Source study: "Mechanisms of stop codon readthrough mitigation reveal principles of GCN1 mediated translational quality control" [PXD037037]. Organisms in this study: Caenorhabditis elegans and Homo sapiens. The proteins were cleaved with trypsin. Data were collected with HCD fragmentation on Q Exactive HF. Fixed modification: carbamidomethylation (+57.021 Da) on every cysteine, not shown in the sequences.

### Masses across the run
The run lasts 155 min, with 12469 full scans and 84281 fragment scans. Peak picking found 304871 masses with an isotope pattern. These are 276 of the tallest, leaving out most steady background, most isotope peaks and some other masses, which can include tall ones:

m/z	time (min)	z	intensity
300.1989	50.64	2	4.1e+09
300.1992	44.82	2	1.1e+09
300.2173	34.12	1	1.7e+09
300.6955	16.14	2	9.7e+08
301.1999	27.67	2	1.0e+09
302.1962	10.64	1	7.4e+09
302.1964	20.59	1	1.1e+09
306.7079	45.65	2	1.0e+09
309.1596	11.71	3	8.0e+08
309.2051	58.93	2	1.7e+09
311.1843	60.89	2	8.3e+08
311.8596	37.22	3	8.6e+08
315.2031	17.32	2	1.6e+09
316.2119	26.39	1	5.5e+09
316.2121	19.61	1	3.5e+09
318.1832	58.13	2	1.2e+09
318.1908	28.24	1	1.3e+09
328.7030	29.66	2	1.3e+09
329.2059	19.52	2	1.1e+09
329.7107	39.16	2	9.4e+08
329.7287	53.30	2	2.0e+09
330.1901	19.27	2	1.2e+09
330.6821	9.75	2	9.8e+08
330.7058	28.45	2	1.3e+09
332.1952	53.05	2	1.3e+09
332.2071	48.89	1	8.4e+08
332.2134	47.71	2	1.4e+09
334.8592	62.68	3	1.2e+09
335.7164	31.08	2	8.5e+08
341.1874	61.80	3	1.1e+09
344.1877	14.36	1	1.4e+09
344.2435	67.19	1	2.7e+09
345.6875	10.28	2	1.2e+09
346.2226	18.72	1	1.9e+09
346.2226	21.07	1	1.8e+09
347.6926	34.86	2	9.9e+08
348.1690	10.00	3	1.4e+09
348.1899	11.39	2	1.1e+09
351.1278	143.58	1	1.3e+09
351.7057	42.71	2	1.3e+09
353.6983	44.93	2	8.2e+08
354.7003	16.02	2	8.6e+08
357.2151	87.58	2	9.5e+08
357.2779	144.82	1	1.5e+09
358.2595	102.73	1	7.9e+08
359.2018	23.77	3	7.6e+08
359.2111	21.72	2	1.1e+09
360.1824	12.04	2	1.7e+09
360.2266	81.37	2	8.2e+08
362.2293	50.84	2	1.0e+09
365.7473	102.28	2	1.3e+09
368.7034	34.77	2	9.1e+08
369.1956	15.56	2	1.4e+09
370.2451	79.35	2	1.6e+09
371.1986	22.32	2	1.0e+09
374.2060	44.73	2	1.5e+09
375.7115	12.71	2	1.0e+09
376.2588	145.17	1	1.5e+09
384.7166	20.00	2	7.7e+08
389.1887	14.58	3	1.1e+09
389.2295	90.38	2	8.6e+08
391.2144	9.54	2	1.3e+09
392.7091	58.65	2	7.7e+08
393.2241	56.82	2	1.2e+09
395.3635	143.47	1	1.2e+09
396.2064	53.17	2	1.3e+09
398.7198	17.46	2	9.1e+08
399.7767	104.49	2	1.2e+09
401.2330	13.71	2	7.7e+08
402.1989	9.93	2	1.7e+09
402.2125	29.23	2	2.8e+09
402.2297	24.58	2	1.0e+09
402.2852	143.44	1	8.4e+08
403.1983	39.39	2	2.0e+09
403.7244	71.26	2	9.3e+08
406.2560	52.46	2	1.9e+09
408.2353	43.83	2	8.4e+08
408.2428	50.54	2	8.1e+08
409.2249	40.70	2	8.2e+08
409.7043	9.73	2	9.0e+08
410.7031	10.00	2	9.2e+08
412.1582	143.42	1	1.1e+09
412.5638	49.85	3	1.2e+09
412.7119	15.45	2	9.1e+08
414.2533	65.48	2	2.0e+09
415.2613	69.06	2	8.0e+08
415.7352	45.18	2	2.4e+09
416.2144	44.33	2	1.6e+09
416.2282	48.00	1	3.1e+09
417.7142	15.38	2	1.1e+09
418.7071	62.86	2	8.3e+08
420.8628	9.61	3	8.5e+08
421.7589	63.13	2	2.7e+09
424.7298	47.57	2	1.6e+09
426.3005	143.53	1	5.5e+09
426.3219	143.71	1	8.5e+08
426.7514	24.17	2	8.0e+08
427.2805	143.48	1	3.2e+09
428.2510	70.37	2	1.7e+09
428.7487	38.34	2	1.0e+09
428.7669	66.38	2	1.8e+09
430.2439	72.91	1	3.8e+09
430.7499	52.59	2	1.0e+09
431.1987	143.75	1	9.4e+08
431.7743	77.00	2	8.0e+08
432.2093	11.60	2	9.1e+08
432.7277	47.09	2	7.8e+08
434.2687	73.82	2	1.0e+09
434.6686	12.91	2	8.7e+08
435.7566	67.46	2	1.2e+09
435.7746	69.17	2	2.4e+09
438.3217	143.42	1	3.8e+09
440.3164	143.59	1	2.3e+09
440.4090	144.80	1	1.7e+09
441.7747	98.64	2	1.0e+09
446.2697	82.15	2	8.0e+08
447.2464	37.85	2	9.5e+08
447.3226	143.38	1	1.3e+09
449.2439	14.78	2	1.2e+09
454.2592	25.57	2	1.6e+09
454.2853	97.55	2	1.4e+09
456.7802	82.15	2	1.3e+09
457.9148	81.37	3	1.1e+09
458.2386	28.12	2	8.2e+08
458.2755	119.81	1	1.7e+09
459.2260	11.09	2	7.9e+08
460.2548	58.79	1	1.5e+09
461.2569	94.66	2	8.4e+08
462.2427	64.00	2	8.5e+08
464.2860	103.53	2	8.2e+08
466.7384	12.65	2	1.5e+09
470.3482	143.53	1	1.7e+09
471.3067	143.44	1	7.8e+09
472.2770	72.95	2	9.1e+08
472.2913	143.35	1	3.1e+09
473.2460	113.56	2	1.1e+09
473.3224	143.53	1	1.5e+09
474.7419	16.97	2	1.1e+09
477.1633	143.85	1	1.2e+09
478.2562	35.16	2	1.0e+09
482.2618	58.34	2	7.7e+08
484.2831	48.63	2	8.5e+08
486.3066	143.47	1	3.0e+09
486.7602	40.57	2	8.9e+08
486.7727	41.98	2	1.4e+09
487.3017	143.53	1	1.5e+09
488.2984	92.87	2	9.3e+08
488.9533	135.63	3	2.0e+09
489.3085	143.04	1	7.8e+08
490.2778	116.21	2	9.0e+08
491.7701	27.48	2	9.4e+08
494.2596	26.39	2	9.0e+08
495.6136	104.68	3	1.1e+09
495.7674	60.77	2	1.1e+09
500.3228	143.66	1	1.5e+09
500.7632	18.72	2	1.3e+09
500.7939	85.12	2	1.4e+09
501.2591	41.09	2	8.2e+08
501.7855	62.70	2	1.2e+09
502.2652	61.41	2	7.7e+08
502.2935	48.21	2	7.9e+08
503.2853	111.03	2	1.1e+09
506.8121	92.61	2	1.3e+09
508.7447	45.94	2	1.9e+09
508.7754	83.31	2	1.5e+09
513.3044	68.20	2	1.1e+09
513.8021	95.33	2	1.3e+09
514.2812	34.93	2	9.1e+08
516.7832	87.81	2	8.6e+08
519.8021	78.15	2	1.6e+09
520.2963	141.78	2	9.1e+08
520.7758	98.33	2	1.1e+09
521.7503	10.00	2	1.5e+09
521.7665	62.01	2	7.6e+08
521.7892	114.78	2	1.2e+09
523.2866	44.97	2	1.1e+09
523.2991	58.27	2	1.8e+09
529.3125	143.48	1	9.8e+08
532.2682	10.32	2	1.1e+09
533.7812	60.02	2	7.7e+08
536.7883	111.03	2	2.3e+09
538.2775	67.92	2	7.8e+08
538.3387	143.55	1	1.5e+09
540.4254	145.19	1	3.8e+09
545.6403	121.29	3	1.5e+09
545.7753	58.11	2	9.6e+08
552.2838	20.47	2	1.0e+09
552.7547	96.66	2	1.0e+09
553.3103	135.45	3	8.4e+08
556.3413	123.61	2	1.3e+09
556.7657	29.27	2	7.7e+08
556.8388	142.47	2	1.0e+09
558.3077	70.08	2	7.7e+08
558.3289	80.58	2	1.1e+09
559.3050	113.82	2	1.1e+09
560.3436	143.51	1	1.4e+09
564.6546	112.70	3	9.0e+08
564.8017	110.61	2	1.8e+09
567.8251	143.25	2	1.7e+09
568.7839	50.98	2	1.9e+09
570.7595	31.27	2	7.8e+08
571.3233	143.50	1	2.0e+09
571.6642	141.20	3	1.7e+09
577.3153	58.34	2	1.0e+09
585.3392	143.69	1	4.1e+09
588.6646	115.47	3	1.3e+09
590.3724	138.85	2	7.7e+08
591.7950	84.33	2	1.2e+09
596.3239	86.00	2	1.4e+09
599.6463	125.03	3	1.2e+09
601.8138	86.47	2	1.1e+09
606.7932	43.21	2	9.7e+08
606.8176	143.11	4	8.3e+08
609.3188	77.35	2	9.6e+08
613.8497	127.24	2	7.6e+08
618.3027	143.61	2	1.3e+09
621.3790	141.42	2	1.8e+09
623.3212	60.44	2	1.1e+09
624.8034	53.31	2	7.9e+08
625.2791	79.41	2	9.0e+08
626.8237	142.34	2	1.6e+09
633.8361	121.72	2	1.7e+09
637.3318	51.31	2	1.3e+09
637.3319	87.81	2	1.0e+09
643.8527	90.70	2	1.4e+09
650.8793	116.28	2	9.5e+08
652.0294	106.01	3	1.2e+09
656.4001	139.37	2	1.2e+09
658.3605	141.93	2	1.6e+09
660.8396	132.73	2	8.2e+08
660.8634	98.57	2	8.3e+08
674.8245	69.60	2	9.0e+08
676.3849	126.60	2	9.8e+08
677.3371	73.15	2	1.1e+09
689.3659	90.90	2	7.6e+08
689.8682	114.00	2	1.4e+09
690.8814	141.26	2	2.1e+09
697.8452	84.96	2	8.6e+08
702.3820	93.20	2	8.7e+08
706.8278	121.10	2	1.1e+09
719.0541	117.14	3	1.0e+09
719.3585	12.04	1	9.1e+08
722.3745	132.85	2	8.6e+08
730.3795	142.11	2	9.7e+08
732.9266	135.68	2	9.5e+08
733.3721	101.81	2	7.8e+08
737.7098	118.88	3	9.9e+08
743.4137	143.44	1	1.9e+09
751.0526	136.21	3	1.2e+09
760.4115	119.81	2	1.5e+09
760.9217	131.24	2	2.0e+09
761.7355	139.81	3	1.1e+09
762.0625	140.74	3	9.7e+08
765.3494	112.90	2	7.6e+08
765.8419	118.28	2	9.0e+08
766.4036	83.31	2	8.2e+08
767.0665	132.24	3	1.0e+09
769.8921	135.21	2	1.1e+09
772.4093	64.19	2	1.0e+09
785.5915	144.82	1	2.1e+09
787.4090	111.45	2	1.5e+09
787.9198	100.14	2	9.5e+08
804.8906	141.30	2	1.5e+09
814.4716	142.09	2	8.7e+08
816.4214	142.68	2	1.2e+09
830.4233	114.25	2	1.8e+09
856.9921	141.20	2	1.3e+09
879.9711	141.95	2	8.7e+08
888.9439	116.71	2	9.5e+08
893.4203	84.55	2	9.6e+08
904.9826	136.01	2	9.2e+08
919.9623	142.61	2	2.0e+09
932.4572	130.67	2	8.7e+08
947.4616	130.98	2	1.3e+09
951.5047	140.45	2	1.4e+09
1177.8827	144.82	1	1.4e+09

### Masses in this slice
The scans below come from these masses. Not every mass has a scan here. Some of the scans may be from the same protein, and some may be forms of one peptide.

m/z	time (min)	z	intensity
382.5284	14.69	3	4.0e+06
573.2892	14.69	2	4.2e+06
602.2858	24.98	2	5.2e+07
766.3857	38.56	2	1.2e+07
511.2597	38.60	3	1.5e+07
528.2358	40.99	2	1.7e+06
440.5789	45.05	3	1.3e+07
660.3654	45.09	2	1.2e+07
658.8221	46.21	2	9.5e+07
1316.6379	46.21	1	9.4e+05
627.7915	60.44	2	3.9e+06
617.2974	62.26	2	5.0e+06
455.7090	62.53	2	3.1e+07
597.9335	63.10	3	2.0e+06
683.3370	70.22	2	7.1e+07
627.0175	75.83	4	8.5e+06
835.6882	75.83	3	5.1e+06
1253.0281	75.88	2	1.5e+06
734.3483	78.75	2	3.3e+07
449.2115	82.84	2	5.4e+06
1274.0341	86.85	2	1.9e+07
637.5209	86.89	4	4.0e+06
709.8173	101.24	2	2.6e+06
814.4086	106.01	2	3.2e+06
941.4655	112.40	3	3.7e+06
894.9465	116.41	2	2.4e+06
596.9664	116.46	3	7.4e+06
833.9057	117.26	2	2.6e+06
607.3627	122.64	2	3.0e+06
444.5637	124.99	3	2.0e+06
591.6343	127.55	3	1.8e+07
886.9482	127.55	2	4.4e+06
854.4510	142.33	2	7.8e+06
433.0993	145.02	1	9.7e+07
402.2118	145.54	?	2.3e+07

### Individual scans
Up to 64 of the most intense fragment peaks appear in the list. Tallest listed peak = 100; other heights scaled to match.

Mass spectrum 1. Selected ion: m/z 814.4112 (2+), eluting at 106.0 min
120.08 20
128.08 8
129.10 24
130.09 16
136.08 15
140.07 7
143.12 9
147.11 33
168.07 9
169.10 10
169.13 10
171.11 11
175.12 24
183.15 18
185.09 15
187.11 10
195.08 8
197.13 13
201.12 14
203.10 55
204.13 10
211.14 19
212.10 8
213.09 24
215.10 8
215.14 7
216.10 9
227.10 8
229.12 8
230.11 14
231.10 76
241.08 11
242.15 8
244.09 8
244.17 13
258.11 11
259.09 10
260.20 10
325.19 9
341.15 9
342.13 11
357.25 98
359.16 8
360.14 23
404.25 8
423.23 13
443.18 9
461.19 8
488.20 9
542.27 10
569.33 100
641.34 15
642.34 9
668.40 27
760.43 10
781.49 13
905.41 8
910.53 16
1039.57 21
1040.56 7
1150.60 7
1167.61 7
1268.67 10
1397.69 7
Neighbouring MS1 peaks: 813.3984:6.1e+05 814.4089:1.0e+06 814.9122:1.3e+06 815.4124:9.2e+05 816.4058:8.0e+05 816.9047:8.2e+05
Matched peaks:
y1 +K: 147.11
y2 +L: 260.20
y3 +P: 357.25
y5 +PD: 569.33
y6 +V: 668.40
y7 +I: 781.49
y8 +E: 910.53
y9 +E: 1039.57
y10 +Q: 1167.61
y11 +T: 1268.67
b2 +TE: 231.10
b3 +E: 360.14
b4 +T: 461.19
y1-H2O: 129.10
y1-NH3: 130.09
y10-NH3: 1150.60
b2-H2O: 213.09
b3-H2O: 342.13
b4-H2O: 443.18
a2: 203.10
VP-CO internal: 169.13
PL-CO internal: 183.15
VP internal: 197.13
PL internal: 211.14
TQ-H2O internal: 212.10
TQ internal: 230.11
EE-H2O internal: 241.08
QE internal: 258.11
EE internal: 259.09
ETQ-H2O internal: 341.15
ETQ internal: 359.16
PDPL internal: 423.23
EETQ internal: 488.20
Candidate: TEETQEEIVPDPLK [0.99]

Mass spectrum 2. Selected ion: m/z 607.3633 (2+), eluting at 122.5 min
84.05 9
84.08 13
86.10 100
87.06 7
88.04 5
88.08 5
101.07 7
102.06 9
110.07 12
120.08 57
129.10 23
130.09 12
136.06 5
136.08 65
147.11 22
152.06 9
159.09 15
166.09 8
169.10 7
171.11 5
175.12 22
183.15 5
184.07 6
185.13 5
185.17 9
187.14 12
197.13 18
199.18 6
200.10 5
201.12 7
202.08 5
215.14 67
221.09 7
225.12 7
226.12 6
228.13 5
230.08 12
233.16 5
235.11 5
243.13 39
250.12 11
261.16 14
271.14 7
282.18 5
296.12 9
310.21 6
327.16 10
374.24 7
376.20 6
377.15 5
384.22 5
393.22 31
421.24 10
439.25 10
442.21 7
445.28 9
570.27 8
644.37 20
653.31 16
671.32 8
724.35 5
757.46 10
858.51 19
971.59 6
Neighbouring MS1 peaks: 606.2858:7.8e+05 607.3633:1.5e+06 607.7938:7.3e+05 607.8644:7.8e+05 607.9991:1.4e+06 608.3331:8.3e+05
Matched peaks:
y1 +K: 147.11
y2 +N: 261.16
y3 +L: 374.24
y4 +A: 445.28
y6 +AQ: 644.37
y7 +L: 757.46
y8 +T: 858.51
y9 +I: 971.59
b2 +EL: 243.13
y1-H2O: 129.10
y1-NH3: 130.09
y8-NH3++: 421.24
b2-H2O: 225.12
b4-H2O: 439.25
a1: 102.06
a2: 215.14
LA internal: 185.13
AQ internal: 200.10
LN internal: 228.13
AQA internal: 271.14
LAQA internal: 384.22
imm. E-H2O: 84.05
imm. K-NH3: 84.08
imm. L/I: 86.10
imm. N: 87.06
imm. Q: 101.07
Candidate: ELITLAQALNK [0.99]

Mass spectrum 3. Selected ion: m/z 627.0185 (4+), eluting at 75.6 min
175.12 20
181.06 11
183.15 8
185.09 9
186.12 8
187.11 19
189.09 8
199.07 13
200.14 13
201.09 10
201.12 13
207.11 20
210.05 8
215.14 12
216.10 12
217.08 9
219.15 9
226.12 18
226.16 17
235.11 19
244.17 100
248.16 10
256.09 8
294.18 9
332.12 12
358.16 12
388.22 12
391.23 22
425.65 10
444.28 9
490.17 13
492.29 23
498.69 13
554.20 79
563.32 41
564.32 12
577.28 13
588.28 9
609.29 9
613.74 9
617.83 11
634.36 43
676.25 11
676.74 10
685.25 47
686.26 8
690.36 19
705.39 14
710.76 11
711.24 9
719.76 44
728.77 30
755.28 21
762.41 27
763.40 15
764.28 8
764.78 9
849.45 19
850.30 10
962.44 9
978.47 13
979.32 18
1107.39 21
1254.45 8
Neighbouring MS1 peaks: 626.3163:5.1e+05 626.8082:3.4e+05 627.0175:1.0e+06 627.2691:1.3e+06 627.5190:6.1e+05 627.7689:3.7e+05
Matched peaks:
y2 +PK: 244.17
y3 +F: 391.23
y4 +T: 492.29
y5 +A: 563.32
y6 +A: 634.36
y7 +A: 705.39
y8 +G: 762.41
y9 +S: 849.45
b2 +SE: 217.08
b7: 850.30
b7++: 425.65
b8++ +E: 490.17
b9 +Q: 1107.39
b9++: 554.20
b10 +F: 1254.45
b11++ +D: 685.25
b12++ +S: 728.77
b13++ +A: 764.28
y2-H2O: 226.16
b2-H2O: 199.07
b11-H2O++: 676.25
b11-NH3++: 676.74
b12-H2O++: 719.76
b13-H2O++: 755.28
a2: 189.09
AE internal: 201.09
SGA internal: 216.10
b13++ M+1: 764.78
Candidate: SEDHHDEEQFDSAESGAAATFPK [0.99]

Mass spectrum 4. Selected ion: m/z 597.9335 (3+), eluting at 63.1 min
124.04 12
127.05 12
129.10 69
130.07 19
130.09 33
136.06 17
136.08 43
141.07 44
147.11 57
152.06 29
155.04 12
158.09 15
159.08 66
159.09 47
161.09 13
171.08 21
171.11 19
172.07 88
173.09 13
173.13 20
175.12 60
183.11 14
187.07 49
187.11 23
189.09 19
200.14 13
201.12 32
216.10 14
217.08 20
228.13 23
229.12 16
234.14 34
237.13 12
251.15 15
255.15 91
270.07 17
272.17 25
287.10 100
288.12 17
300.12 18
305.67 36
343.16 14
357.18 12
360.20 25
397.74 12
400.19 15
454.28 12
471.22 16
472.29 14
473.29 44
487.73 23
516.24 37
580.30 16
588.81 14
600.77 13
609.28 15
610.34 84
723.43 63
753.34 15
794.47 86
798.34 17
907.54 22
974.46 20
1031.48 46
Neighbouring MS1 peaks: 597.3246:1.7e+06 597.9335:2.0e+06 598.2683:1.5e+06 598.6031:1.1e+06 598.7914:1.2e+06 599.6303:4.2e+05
Matched peaks:
y1 +K: 147.11
y2 +S: 234.14
y8: 974.46
y8++: 487.73
y9 +G: 1031.48
y9++: 516.24
y10++ +W: 609.28
b2 +GE: 187.07
b3 +T: 288.12
y1-H2O: 129.10
y1-NH3: 130.09
y10-NH3++: 600.77
a2: 159.08
imm. Y: 136.08
imm. W: 159.09
Candidate: GETSEAWGPEDHYVSK [0.90]
Probably mixed in: NGDIALHLNAR, 2+, precursor 597.32. Ions: b2 172.07, y1 175.12, b3 287.10, y3 360.20, b5 471.22, y4 473.29, y5 610.34, y6 723.43, y7 794.47, y8 907.54

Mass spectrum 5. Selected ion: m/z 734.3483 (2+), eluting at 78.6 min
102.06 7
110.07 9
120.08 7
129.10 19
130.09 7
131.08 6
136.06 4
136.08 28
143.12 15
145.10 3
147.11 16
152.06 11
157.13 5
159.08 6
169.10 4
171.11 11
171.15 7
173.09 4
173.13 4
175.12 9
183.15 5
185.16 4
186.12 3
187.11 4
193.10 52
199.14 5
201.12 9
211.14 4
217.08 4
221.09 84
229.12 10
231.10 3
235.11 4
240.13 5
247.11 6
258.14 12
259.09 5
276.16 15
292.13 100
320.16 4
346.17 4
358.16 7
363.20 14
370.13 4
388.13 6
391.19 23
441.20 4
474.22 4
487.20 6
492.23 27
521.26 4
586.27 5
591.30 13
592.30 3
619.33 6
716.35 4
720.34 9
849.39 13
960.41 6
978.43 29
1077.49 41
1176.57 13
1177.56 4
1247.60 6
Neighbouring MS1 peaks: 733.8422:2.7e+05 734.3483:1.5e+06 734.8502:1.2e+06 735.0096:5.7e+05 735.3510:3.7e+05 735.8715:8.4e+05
Matched peaks:
y1 +K: 147.11
y2 +E: 276.16
y4 +TD: 492.23
y5 +V: 591.30
y6 +E: 720.34
y7 +E: 849.39
y8 +E: 978.43
y10 +VV: 1176.57
y11 +A: 1247.60
b2 +GY: 221.09
b3 +A: 292.13
b4 +V: 391.19
y1-H2O: 129.10
y1-NH3: 130.09
y2-H2O: 258.14
y4-H2O: 474.22
y8-H2O: 960.41
a2: 193.10
a4: 363.20
AV-CO internal: 143.12
AV internal: 171.11
VV-CO internal: 171.15
VT-CO internal: 173.13
VV internal: 199.14
VT internal: 201.12
TD internal: 217.08
VE internal: 229.12
EE-CO internal: 231.10
YA internal: 235.11
EE internal: 259.09
VEE internal: 358.16
EEE-H2O internal: 370.13
EEE internal: 388.13
VEEE internal: 487.20
imm. E: 102.06
imm. Y: 136.08
Candidate: GYAVVEEEVTDEK [0.99]

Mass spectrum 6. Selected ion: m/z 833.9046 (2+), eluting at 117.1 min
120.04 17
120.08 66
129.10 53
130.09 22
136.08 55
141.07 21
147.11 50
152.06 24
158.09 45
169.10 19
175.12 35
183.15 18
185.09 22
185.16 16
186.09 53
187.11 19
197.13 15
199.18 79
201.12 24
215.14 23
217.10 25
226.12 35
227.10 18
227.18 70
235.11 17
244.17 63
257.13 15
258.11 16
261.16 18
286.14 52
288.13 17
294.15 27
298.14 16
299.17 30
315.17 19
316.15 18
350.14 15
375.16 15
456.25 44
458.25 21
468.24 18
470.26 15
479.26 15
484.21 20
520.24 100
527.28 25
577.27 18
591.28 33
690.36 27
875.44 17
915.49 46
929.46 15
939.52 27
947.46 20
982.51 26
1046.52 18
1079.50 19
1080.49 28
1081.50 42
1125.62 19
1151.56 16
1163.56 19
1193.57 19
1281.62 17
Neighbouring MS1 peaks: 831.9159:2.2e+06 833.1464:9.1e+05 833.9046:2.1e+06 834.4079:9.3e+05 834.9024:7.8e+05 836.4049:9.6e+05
Matched peaks:
y1 +K: 147.11
y2 +M(+15.99): 294.15
y4 +PE: 520.24
y5 +A: 591.28
y6 +V: 690.36
y9 +DAA: 947.46
y10 +V: 1046.52
b2 +FS: 235.11
y1-H2O: 129.10
y1-NH3: 130.09
y5-CH4SO: 527.28
b2-H2O: 217.10
b3-H2O: 288.13
b4-H2O: 375.16
DAA internal: 258.11
VDA internal: 286.14
APE internal: 298.14
SEV internal: 316.15
imm. F: 120.08
Candidate: FSASEVVDAAVAPEM(+15.99)K [0.90]

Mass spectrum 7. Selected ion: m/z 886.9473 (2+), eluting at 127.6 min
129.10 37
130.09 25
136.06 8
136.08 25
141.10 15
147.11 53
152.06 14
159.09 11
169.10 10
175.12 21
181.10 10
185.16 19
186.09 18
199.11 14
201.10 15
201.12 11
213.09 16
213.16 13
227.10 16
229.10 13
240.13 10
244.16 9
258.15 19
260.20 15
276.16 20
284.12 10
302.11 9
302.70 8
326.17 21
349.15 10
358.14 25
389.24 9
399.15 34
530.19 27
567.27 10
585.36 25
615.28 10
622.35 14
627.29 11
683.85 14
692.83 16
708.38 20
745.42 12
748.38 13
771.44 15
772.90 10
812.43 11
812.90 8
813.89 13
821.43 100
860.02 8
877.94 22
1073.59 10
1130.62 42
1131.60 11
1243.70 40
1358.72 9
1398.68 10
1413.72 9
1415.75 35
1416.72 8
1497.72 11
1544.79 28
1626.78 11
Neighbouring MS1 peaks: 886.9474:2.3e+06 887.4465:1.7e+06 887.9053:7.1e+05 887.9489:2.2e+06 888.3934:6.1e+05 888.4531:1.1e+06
Matched peaks:
y1 +K: 147.11
y2 +E: 276.16
y3 +L: 389.24
y6 +REA: 745.42
y9 +NTI: 1073.59
y10 +G: 1130.62
y11 +L: 1243.70
y11++: 622.35
y12 +D: 1358.72
y13 +G: 1415.75
y13++: 708.38
y14 +E: 1544.79
y14++: 772.90
y15++ +P: 821.43
b2 +MP: 229.10
b3 +E: 358.14
b5 +GD: 530.19
b13++: 692.83
b14 +L: 1497.72
b15 +E: 1626.78
b15++: 813.89
y1-H2O: 129.10
y1-NH3: 130.09
y2-H2O: 258.15
y15-H2O++: 812.43
y15-NH3++: 812.90
a2: 201.10
p-H2O++: 877.94
PE-CO internal: 199.11
PE internal: 227.10
PEG internal: 284.12
PEGD internal: 399.15
Candidate: MPEGDLGNTIREALEK [0.99]

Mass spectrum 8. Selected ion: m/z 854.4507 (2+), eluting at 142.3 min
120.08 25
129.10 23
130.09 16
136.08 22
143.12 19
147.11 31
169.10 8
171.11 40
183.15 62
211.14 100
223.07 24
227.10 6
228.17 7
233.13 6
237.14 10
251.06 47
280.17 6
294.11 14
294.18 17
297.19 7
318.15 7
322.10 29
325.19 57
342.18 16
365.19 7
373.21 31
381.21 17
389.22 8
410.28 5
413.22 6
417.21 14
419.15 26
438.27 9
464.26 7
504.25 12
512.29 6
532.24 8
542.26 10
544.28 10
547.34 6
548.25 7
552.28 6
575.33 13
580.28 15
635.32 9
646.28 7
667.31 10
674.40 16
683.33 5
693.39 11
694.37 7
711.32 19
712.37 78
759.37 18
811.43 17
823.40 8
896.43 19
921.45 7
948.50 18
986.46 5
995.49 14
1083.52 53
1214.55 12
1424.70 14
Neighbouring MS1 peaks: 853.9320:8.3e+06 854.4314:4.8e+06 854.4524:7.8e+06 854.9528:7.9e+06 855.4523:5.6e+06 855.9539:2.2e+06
Matched peaks:
y1 +K: 147.11
y3 +PE: 373.21
y4 +M: 504.25
y5 +Y: 667.31
y7 +GV: 823.40
y8 +Y: 986.46
y9 +P: 1083.52
y9++: 542.26
y10 +M: 1214.55
y12 +PL: 1424.70
b2 +AV: 171.11
y1-H2O: 129.10
y1-NH3: 130.09
a2: 143.12
PYG internal: 318.15
PLM internal: 342.18
PYGV internal: 417.21
PYGVY internal: 580.28
PYGVYM internal: 711.32
imm. Y: 136.08
Candidate: AVIPLMPYGVYMPEK [0.99]

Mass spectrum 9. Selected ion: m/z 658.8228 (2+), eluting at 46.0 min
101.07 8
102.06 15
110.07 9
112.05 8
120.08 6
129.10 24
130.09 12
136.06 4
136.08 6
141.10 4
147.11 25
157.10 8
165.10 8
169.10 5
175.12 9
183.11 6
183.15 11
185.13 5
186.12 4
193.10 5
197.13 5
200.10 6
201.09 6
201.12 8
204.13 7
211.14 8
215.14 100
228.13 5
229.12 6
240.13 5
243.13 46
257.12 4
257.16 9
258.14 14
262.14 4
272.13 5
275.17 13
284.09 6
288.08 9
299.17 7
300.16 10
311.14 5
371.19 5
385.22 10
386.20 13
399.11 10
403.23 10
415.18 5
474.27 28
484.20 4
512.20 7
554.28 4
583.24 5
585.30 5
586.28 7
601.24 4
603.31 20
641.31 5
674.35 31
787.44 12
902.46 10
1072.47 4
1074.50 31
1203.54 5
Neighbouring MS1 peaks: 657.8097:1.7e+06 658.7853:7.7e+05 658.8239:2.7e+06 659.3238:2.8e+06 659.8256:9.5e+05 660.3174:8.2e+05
Matched peaks:
y1 +K: 147.11
y2 +Q: 275.17
y3 +Q: 403.23
y4 +A: 474.27
y5 +E: 603.31
y6 +A: 674.35
y7 +L: 787.44
y8 +D: 902.46
y10 +GD: 1074.50
y11 +E: 1203.54
b2 +LE: 243.13
b3 +G: 300.16
b4 +D: 415.18
y1-H2O: 129.10
y1-NH3: 130.09
y2-H2O: 257.16
y2-NH3: 258.14
y3-NH3: 386.20
y5-H2O: 585.30
y7-H2O++: 385.22
b5-H2O: 512.20
a2: 215.14
LA internal: 185.13
AQ internal: 200.10
AE internal: 201.09
DL-CO internal: 201.12
DL internal: 229.12
QQ internal: 257.12
AEA internal: 272.13
GDD internal: 288.08
imm. Q: 101.07
imm. E: 102.06
Candidate: LEGDDLAEAQQK [0.99]

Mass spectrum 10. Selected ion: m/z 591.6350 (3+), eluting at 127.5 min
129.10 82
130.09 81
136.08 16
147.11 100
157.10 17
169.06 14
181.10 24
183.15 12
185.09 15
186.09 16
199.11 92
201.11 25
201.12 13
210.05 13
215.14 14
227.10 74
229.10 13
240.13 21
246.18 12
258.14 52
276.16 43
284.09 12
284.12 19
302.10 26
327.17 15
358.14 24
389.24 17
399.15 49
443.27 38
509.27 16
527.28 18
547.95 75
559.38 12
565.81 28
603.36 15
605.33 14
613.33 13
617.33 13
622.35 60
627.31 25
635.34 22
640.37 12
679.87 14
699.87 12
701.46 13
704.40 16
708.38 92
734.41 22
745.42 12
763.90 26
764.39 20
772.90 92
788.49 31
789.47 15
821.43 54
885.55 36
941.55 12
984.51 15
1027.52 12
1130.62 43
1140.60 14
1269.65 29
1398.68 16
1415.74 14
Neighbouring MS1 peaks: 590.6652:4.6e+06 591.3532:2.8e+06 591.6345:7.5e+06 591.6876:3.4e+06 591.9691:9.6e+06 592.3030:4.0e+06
The same neutral mass as scan 7, at another charge and at about the same time. The peaks in common include scan 7's y3, y6, y10, y11++, y13, y13++, y14++ and y15++.
Matched peaks:
y1 +K: 147.11
y2 +E: 276.16
y3 +L: 389.24
y6 +REA: 745.42
y10: 1130.62
y10++: 565.81
y11++ +L: 622.35
y12++ +D: 679.87
y13 +G: 1415.74
y13++: 708.38
y14++ +E: 772.90
y15++ +P: 821.43
y15+++: 547.95
b2 +MP: 229.10
b3 +E: 358.14
y1-H2O: 129.10
y1-NH3: 130.09
y2-H2O: 258.14
y8-H2O: 941.55
y13-NH3++: 699.87
y14-H2O++: 763.90
y14-NH3++: 764.39
a2: 201.11
PE-CO internal: 199.11
TI internal: 215.14
PE internal: 227.10
EGD-H2O internal: 284.09
PEG internal: 284.12
EGD internal: 302.10
PEGD internal: 399.15
Candidate: MPEGDLGNTIREALEK [0.99]

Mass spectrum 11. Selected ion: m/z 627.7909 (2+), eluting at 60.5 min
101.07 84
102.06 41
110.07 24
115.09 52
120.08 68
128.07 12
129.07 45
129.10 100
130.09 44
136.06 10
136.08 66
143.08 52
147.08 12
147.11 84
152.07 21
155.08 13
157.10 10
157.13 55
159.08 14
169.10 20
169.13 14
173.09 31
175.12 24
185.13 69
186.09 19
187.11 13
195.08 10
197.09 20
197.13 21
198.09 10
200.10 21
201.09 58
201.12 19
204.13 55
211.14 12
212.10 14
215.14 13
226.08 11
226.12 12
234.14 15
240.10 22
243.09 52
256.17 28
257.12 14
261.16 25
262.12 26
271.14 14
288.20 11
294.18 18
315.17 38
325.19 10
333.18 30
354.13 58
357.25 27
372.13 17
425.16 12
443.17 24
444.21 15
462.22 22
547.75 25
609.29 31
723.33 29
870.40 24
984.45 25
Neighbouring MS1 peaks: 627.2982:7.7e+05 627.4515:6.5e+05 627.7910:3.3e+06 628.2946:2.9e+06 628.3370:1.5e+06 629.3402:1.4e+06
Matched peaks:
y1 +K: 147.11
y2 +G: 204.13
y3 +E: 333.18
y4 +E: 462.22
y5 +F: 609.29
y6 +N: 723.33
y7 +F: 870.40
y8 +N: 984.45
b2 +AA: 143.08
b3 +Q: 271.14
y1-H2O: 129.10
y1-NH3: 130.09
y2-NH3: 187.11
y3-H2O: 315.17
y4-H2O: 444.21
y9-H2O++: 547.75
a2: 115.09
imm. Q: 101.07
imm. E: 102.06
imm. F: 120.08
Candidate: AAQNFNFEEGK [0.99]

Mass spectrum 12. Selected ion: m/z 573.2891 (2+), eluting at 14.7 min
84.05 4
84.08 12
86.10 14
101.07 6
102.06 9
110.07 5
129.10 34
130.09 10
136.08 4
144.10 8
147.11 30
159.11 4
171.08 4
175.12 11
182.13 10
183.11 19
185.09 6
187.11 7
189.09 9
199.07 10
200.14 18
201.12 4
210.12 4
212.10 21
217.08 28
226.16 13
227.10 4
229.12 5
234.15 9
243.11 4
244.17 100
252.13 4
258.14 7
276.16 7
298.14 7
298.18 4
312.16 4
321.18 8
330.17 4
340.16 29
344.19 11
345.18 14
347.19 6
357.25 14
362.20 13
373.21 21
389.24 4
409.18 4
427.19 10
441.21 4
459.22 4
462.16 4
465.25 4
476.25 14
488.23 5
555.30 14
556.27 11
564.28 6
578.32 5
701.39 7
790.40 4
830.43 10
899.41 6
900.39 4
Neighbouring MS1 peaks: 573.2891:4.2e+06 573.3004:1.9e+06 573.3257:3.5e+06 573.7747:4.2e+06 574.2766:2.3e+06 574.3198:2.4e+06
Matched peaks:
y1 +K: 147.11
y2 +E: 276.16
y3 +P: 373.21
y6 +EAK: 701.39
y7 +E: 830.43
y8++ +V: 465.25
b2 +ES: 217.08
y1-H2O: 129.10
y1-NH3: 130.09
y2-H2O: 258.14
b2-H2O: 199.07
b3-H2O: 298.14
b4-H2O: 427.19
a1: 102.06
a2: 189.09
p-H2O++: 564.28
imm. E-H2O: 84.05
imm. K-NH3: 84.08
Candidate: ESVEEAKPEK [0.95]

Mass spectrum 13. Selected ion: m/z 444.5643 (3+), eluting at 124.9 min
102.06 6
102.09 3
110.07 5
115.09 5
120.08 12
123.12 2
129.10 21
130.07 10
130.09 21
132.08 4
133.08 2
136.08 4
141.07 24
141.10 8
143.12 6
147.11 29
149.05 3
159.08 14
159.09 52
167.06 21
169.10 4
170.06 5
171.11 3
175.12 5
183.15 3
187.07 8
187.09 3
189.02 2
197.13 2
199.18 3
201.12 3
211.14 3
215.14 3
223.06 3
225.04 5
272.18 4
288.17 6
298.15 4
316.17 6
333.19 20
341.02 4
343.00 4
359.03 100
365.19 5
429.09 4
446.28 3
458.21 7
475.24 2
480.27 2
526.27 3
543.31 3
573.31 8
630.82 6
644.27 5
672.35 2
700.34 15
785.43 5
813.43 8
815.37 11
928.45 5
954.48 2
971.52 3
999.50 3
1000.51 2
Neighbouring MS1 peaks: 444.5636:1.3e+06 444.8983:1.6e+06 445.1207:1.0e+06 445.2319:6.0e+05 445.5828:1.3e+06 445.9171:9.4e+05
Matched peaks:
y1 +K: 147.11
y2 +W: 333.19
y3 +I: 446.28
y7++: 480.27
y8++ +W: 573.31
y9++ +D: 630.82
b2 +AD: 187.07
b5 +WRD: 644.27
b8 +IEI: 999.50
y1-H2O: 129.10
y1-NH3: 130.09
y2-NH3: 316.17
y6-H2O: 785.43
a2: 159.08
DWR internal: 458.21
imm. E: 102.06
imm. W: 159.09
Candidate: ADWRDIEIWK [0.99]

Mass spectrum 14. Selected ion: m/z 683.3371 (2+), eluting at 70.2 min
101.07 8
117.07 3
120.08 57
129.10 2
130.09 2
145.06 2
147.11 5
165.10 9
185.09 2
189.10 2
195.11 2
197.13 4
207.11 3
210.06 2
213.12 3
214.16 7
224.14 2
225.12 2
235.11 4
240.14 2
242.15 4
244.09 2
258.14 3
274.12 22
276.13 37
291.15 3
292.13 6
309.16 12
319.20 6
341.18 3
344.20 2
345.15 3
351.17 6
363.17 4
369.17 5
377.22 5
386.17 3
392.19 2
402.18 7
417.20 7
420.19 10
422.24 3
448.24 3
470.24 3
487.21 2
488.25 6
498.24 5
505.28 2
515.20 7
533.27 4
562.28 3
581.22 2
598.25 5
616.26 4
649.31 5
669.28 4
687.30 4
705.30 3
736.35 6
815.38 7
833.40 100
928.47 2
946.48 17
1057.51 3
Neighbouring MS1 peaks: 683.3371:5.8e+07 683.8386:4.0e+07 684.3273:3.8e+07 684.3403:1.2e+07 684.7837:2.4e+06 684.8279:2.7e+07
Matched peaks:
y1 +K: 147.11
y3 +TA: 319.20
y4 +E: 448.24
y5 +N: 562.28
y6 +S: 649.31
y7 +S: 736.35
y8 +P: 833.40
y8++: 417.20
y9 +L: 946.48
b2 +GS: 145.06
b3 +F: 292.13
b4 +Q: 420.19
b5 +L: 533.27
y1-H2O: 129.10
y1-NH3: 130.09
y8-H2O: 815.38
y9-H2O: 928.47
y10-NH3: 1057.51
b3-H2O: 274.12
b4-H2O: 402.18
a2: 117.07
a4: 392.19
a5: 505.28
PS internal: 185.09
SF-CO internal: 207.11
QL-CO internal: 214.16
SF internal: 235.11
QL internal: 242.15
NE internal: 244.09
FQ internal: 276.13
SFQ-H2O internal: 345.15
SFQ internal: 363.17
PSSN internal: 386.17
PSSNET internal: 616.26
imm. Q: 101.07
imm. F: 120.08
Candidate: GSFQLPSSNETAK [0.99]

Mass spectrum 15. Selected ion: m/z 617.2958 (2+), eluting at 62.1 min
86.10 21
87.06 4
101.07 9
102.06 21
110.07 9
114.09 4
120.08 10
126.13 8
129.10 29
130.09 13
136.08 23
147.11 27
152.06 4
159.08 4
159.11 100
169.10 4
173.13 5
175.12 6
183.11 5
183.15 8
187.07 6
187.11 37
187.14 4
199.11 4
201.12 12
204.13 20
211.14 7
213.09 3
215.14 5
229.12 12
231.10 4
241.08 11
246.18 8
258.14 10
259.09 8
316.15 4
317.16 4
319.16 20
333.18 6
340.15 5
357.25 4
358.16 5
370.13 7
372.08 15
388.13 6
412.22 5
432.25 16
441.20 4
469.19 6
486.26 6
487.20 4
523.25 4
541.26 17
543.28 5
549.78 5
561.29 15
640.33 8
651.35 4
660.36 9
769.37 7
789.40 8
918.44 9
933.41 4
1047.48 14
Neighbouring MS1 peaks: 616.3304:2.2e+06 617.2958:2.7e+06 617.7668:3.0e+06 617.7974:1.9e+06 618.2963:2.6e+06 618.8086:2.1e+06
Matched peaks:
y1 +K: 147.11
y2 +G: 204.13
y3 +D: 319.16
y4 +I: 432.25
y5 +E: 561.29
y6 +V: 660.36
y7 +E: 789.40
y8 +E: 918.44
y9 +E: 1047.48
b2 +SV: 187.11
b3 +E: 316.15
y1-H2O: 129.10
y1-NH3: 130.09
y5-H2O: 543.28
b2-H2O: 169.10
a2: 159.11
VE-CO internal: 201.12
VE internal: 229.12
EE-CO internal: 231.10
EE-H2O internal: 241.08
EE internal: 259.09
VEE-H2O internal: 340.15
VEE internal: 358.16
EEE-H2O internal: 370.13
EEE internal: 388.13
VEEE internal: 487.20
imm. L/I: 86.10
imm. E: 102.06
Candidate: SVEEEVEIDGK [0.99]

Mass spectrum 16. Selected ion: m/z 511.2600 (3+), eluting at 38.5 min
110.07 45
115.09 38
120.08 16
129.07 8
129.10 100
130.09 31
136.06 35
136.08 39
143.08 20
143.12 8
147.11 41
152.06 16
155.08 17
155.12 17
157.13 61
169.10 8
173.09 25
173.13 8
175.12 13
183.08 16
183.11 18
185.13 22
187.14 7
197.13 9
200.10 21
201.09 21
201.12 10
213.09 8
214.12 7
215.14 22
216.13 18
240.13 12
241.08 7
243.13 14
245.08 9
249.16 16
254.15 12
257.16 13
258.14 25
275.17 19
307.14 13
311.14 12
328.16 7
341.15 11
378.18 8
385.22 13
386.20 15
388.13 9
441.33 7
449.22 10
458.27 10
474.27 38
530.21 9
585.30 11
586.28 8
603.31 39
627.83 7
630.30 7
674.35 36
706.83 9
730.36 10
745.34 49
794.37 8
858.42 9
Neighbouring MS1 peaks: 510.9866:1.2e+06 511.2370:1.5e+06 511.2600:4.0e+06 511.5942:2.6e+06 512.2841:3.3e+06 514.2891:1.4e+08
Compared with scan 9, this peptide measures about 215.13 Da heavier. Recurring here: scan 9's y1, y2, y4, y5 and y6. Shifted by that mass: scan 9's b2 to 458.27 (b4 here), b4 to 630.30 (b6 here).
Matched peaks:
y1 +K: 147.11
y2 +Q: 275.17
y4 +AQ: 474.27
y5 +E: 603.31
y6 +A: 674.35
b2 +SK: 216.13
b4 +LE: 458.27
b5++ +G: 258.14
b6 +D: 630.30
b7 +D: 745.34
b8 +L: 858.42
y1-H2O: 129.10
y1-NH3: 130.09
y2-H2O: 257.16
y5-H2O: 585.30
y5-NH3: 586.28
y7-H2O++: 385.22
b6-NH3++: 307.14
AQQ internal: 328.16
Candidate: SKLEGDDLAEAQQK [0.99]

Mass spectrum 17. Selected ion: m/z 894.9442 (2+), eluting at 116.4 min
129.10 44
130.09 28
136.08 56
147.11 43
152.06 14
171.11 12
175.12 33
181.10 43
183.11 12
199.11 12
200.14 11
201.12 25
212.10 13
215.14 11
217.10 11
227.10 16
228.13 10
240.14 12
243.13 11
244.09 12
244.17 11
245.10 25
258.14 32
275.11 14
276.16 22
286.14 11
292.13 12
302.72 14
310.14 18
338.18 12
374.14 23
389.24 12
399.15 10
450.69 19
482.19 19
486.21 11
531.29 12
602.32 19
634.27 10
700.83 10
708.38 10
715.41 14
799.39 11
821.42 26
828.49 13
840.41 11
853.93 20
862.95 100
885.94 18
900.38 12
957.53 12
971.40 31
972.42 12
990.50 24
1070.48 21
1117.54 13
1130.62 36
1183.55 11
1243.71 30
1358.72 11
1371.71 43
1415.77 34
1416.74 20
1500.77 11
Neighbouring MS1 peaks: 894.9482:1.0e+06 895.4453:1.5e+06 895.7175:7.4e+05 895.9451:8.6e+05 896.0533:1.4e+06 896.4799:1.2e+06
Against scan 10, this peptide measures about 15.99 Da heavier. Shared peaks include scan 10's y1, y2, y3, y10, y13++ and y15++. Moved by the same mass: scan 10's b2 to 245.10, b3 to 374.14.
Matched peaks:
y1 +K: 147.11
y2 +E: 276.16
y3 +L: 389.24
y10: 1130.62
y11 +L: 1243.71
y12 +D: 1358.72
y13 +G: 1415.77
y13++: 708.38
y15++ +PE: 821.42
b2 +M(+15.99)P: 245.10
b3 +E: 374.14
b13++: 700.83
y1-H2O: 129.10
y1-NH3: 130.09
y2-H2O: 258.14
b2-CH4SO: 181.10
b3-CH4SO: 310.14
b5-CH4SO: 482.19
b11-NH3: 1183.55
a2: 217.10
p-CH4SO++: 862.95
p-H2O++: 885.94
GDL internal: 286.14
PEGD internal: 399.15
Candidate: M(+15.99)PEGDLGNTIREALEK [0.99]

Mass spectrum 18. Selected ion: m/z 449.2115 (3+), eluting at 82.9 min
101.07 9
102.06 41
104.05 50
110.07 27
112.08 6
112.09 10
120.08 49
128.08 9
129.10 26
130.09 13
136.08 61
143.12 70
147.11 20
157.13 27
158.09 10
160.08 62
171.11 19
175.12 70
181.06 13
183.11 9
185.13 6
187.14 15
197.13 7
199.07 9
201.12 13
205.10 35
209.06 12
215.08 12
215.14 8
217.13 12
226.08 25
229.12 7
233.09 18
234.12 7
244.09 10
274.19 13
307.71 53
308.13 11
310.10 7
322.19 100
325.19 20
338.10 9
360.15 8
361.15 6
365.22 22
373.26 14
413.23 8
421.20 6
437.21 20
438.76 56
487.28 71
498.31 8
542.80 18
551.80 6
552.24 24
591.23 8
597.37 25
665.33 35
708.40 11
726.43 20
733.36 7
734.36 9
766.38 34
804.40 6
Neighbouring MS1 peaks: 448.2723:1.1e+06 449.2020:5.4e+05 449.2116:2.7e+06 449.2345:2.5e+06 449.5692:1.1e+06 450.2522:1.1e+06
Matched peaks: none made
Candidate: none found

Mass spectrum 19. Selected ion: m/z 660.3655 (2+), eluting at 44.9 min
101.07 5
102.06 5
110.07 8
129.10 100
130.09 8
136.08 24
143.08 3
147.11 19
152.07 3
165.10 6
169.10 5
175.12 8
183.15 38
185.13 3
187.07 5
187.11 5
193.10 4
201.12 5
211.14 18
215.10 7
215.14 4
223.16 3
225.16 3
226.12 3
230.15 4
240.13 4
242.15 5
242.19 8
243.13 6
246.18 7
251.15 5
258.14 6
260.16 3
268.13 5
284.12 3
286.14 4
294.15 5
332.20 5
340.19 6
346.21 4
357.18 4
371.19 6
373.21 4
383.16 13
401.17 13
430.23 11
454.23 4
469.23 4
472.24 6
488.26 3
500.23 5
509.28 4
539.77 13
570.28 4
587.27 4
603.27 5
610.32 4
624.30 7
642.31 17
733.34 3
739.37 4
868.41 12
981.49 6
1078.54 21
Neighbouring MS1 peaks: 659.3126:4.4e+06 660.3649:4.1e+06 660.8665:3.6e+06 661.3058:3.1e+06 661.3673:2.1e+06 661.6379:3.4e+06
Matched peaks:
y1 +K: 147.11
y3 +AQ: 346.21
y4 +Y: 509.28
y5 +T: 610.32
y6 +E: 739.37
y7 +E: 868.41
y8 +I: 981.49
y9 +P: 1078.54
y9++: 539.77
b2 +LK: 242.19
y1-H2O: 129.10
y1-NH3: 130.09
y2-NH3: 258.14
b2-NH3: 225.16
PIE internal: 340.19
PIEE internal: 469.23
PIEET internal: 570.28
PIEETY internal: 733.34
imm. Q: 101.07
imm. E: 102.06
imm. Y: 136.08
Candidate: LKPIEETYAQK [0.99]

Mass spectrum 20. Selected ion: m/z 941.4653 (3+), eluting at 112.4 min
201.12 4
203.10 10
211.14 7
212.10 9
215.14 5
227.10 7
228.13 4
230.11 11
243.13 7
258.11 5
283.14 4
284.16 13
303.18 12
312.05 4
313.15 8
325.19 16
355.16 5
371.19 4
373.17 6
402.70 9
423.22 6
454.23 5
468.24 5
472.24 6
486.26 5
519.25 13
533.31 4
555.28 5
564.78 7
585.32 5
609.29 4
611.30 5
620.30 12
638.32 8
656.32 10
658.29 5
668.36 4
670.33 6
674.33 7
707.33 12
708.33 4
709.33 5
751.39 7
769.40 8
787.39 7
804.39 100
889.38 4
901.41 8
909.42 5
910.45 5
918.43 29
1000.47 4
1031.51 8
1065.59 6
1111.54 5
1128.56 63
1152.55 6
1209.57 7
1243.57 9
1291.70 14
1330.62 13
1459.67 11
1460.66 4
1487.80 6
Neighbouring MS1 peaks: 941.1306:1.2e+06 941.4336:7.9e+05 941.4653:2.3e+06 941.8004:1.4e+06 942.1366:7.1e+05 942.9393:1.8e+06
Matched peaks:
y2 +QR: 303.18
y4 +SE: 519.25
y5 +T: 620.30
y6 +S: 707.33
y7 +P: 804.39
y7++: 402.70
y8 +N: 918.43
y9 +L: 1031.51
y10 +P: 1128.56
y10++: 564.78
y12 +SD: 1330.62
y13 +E: 1459.67
b2 +TT: 203.10
y8-NH3: 901.41
y10-NH3: 1111.54
y19-NH3++: 1000.47
b3-H2O: 284.16
b4-H2O: 371.19
b5-H2O: 472.24
b7-H2O: 674.33
TV internal: 201.12
PL internal: 211.14
NP internal: 212.10
TI internal: 215.14
LN internal: 228.13
TQ internal: 230.11
QE internal: 258.11
PLN internal: 325.19
PSTS internal: 373.17
Candidate: TTVSTTTIVGATTQESDPLNPSTSEQR as its M+1 isotope [0.90]

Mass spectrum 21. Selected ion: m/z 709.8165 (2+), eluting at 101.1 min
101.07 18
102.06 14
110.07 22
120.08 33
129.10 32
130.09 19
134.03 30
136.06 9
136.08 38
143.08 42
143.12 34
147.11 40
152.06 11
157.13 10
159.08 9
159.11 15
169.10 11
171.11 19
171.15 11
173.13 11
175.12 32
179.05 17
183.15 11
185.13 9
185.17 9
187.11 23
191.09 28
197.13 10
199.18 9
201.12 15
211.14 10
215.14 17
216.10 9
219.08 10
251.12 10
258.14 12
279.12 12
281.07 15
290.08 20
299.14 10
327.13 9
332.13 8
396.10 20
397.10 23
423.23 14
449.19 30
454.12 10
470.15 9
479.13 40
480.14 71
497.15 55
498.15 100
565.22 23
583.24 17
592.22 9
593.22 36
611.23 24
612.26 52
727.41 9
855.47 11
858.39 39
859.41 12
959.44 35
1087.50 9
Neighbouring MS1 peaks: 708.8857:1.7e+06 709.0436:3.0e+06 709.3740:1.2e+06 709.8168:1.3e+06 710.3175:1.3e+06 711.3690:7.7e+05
Matched peaks:
y1 +K: 147.11
y3 +FE: 423.23
b2 +SM: 219.08
y1-H2O: 129.10
y1-NH3: 130.09
y2-H2O: 258.14
a2: 191.09
imm. E: 102.06
imm. F: 120.08
Candidate: SMNNTDFSVFEK [0.90]

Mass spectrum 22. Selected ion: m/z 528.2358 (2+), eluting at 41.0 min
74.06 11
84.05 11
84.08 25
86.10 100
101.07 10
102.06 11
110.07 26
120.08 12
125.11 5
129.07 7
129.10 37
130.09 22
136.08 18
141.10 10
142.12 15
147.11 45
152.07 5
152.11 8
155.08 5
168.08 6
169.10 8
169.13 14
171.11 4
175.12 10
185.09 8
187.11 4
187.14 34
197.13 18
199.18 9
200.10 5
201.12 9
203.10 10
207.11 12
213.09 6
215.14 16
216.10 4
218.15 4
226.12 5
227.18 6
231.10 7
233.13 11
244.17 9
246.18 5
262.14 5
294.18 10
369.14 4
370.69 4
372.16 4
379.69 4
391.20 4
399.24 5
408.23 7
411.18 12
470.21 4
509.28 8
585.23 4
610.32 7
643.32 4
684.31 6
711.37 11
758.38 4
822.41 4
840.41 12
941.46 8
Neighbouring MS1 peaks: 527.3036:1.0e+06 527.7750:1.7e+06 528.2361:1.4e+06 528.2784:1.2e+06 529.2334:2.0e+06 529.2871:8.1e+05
Matched peaks:
y1 +K: 147.11
y3 +CY: 470.21
y4 +D: 585.23
y5 +V: 684.31
y6++ +H: 411.18
b3 +SFH: 372.16
y1-H2O: 129.10
y1-NH3: 130.09
a2: 207.11
imm. K-NH3: 84.08
imm. H: 110.07
imm. F: 120.08
imm. Y: 136.08
Candidate: SFHVDCYK [0.99]
Probably mixed in: LTETTTNFK, 2+, precursor 527.78. Ions: b2 215.14, y2 294.18, y3 408.23, y4 509.28, y5 610.32, y6 711.37, y7 840.41, y8 941.46

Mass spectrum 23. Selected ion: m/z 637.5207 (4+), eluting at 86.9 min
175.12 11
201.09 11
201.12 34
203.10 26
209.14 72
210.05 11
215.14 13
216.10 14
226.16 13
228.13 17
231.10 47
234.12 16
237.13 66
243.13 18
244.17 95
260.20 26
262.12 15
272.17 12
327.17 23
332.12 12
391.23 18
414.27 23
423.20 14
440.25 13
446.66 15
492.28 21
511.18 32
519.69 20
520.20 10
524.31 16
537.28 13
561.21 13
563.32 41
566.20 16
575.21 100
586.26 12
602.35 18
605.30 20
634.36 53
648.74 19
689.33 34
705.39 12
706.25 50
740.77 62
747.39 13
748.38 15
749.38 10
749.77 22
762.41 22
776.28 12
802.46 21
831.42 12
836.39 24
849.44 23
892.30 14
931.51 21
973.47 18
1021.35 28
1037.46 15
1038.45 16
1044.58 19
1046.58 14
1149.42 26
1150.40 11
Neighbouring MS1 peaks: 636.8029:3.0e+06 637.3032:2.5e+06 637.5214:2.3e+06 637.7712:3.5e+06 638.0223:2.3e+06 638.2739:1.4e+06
Compared with scan 3, the neutral mass is about 42.01 Da heavier. The peaks in common include scan 3's y2, y3, y4, y5, y6, y7, y8 and y9. Shifted by that mass, divided by the ion's charge: that scan's b7 to 892.30, b7++ to 446.66, b9++ to 575.21, b11++ to 706.25, b12++ to 749.77.
Matched peaks:
y2 +PK: 244.17
y3 +F: 391.23
y4 +T: 492.28
y5 +A: 563.32
y6 +A: 634.36
y7 +A: 705.39
y8 +G: 762.41
y9 +S: 849.44
b4: 511.18
b7 +HDE: 892.30
b7++: 446.66
b8 +E: 1021.35
b9++ +Q: 575.21
b10++ +F: 648.74
b11++ +D: 706.25
b12++ +S: 749.77
y2-H2O: 226.16
b9-H2O++: 566.20
b12-H2O++: 740.77
b13-H2O++: 776.28
a2: 231.10
AE internal: 201.09
SGA internal: 216.10
EQFD internal: 520.20
Candidate: (+42.01)-SEDHHDEEQFDSAESGAAATFPK [0.99]
Probably mixed in: TEIESISTPGLK, 2+, precursor 637.85. Ions: y2 260.20, y4 414.27, y6 602.35, y8 802.46, y9 931.51, y10 1044.58

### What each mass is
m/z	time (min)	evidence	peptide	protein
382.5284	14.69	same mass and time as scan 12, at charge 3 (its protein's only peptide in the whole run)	ESVEEAKPEK	T24H10.1 (rests on one peptide)
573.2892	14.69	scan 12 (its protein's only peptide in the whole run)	ESVEEAKPEK	T24H10.1 (rests on one peptide)
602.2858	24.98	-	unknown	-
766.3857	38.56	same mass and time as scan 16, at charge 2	SKLEGDDLAEAQQK	dkc-1
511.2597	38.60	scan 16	SKLEGDDLAEAQQK	dkc-1
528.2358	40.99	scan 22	SFHVDCYK	zyx-1
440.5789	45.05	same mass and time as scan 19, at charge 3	LKPIEETYAQK	C28H8.3
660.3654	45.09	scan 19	LKPIEETYAQK	C28H8.3
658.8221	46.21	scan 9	LEGDDLAEAQQK	dkc-1
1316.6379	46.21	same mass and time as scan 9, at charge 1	LEGDDLAEAQQK	dkc-1
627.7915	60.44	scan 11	AAQNFNFEEGK	aatf-1
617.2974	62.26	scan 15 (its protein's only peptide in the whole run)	SVEEEVEIDGK	cyp-37a1 (rests on one peptide)
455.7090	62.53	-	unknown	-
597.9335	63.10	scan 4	GETSEAWGPEDHYVSK	rbmx-2
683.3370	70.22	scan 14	GSFQLPSSNETAK	dkc-1
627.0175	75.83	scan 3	SEDHHDEEQFDSAESGAAATFPK	iff-1
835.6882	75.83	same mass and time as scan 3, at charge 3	SEDHHDEEQFDSAESGAAATFPK	iff-1
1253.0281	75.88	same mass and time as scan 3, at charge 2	SEDHHDEEQFDSAESGAAATFPK	iff-1
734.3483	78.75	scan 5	GYAVVEEEVTDEK	C28H8.3
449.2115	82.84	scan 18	unknown	-
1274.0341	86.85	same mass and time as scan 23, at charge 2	(+42.01)-SEDHHDEEQFDSAESGAAATFPK	iff-1
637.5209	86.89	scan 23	(+42.01)-SEDHHDEEQFDSAESGAAATFPK	iff-1
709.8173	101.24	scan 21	SMNNTDFSVFEK	aatf-1
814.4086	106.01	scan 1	TEETQEEIVPDPLK	C42C1.8
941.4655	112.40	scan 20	TTVSTTTIVGATTQESDPLNPSTSEQR as its M+1 isotope	C42C1.8
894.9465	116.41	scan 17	M(+15.99)PEGDLGNTIREALEK	iff-1
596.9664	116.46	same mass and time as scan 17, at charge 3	M(+15.99)PEGDLGNTIREALEK	iff-1
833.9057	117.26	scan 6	FSASEVVDAAVAPEM(+15.99)K	-
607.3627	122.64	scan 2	ELITLAQALNK	toe-1
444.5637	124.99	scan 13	ADWRDIEIWK	rbmx-2
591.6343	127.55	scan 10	MPEGDLGNTIREALEK	iff-1
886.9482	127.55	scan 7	MPEGDLGNTIREALEK	iff-1
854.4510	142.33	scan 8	AVIPLMPYGVYMPEK	C28H8.3
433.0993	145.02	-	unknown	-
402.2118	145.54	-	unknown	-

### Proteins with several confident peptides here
- Scans 1 and 20: 2 peptides of MFS domain-containing protein (C42C1.8, A3QMB7). These scans cover residues 46-59 and 518-544 of its 544 residues.
- Scans 3, 7, 10, 17 and 23: 2 peptides of Eukaryotic translation initiation factor 5A-1 (iff-1, P34563). These scans cover residues 2-24 and 119-134 of its 161 residues.
- Scans 4 and 13: 2 peptides of RRM domain-containing protein (rbmx-2, Q18318). These scans cover residues 259-268 and 282-297 of its 302 residues.
- Scans 5, 8 and 19: 3 peptides of Uncharacterized helicase C28H8.3 (C28H8.3, Q09475). These scans cover residues 514-524, 572-584 and 1007-1021 of its 1714 residues.
- Scans 9, 14 and 16: 3 peptides of Putative H/ACA ribonucleoprotein complex subunit 4 (dkc-1, O17919). These scans cover residues 8-34 of its 445 residues.
- Scans 11 and 21: 2 peptides of Protein BFR2 (aatf-1, Q9GUM5). These scans cover residues 44-54 and 312-323 of its 463 residues.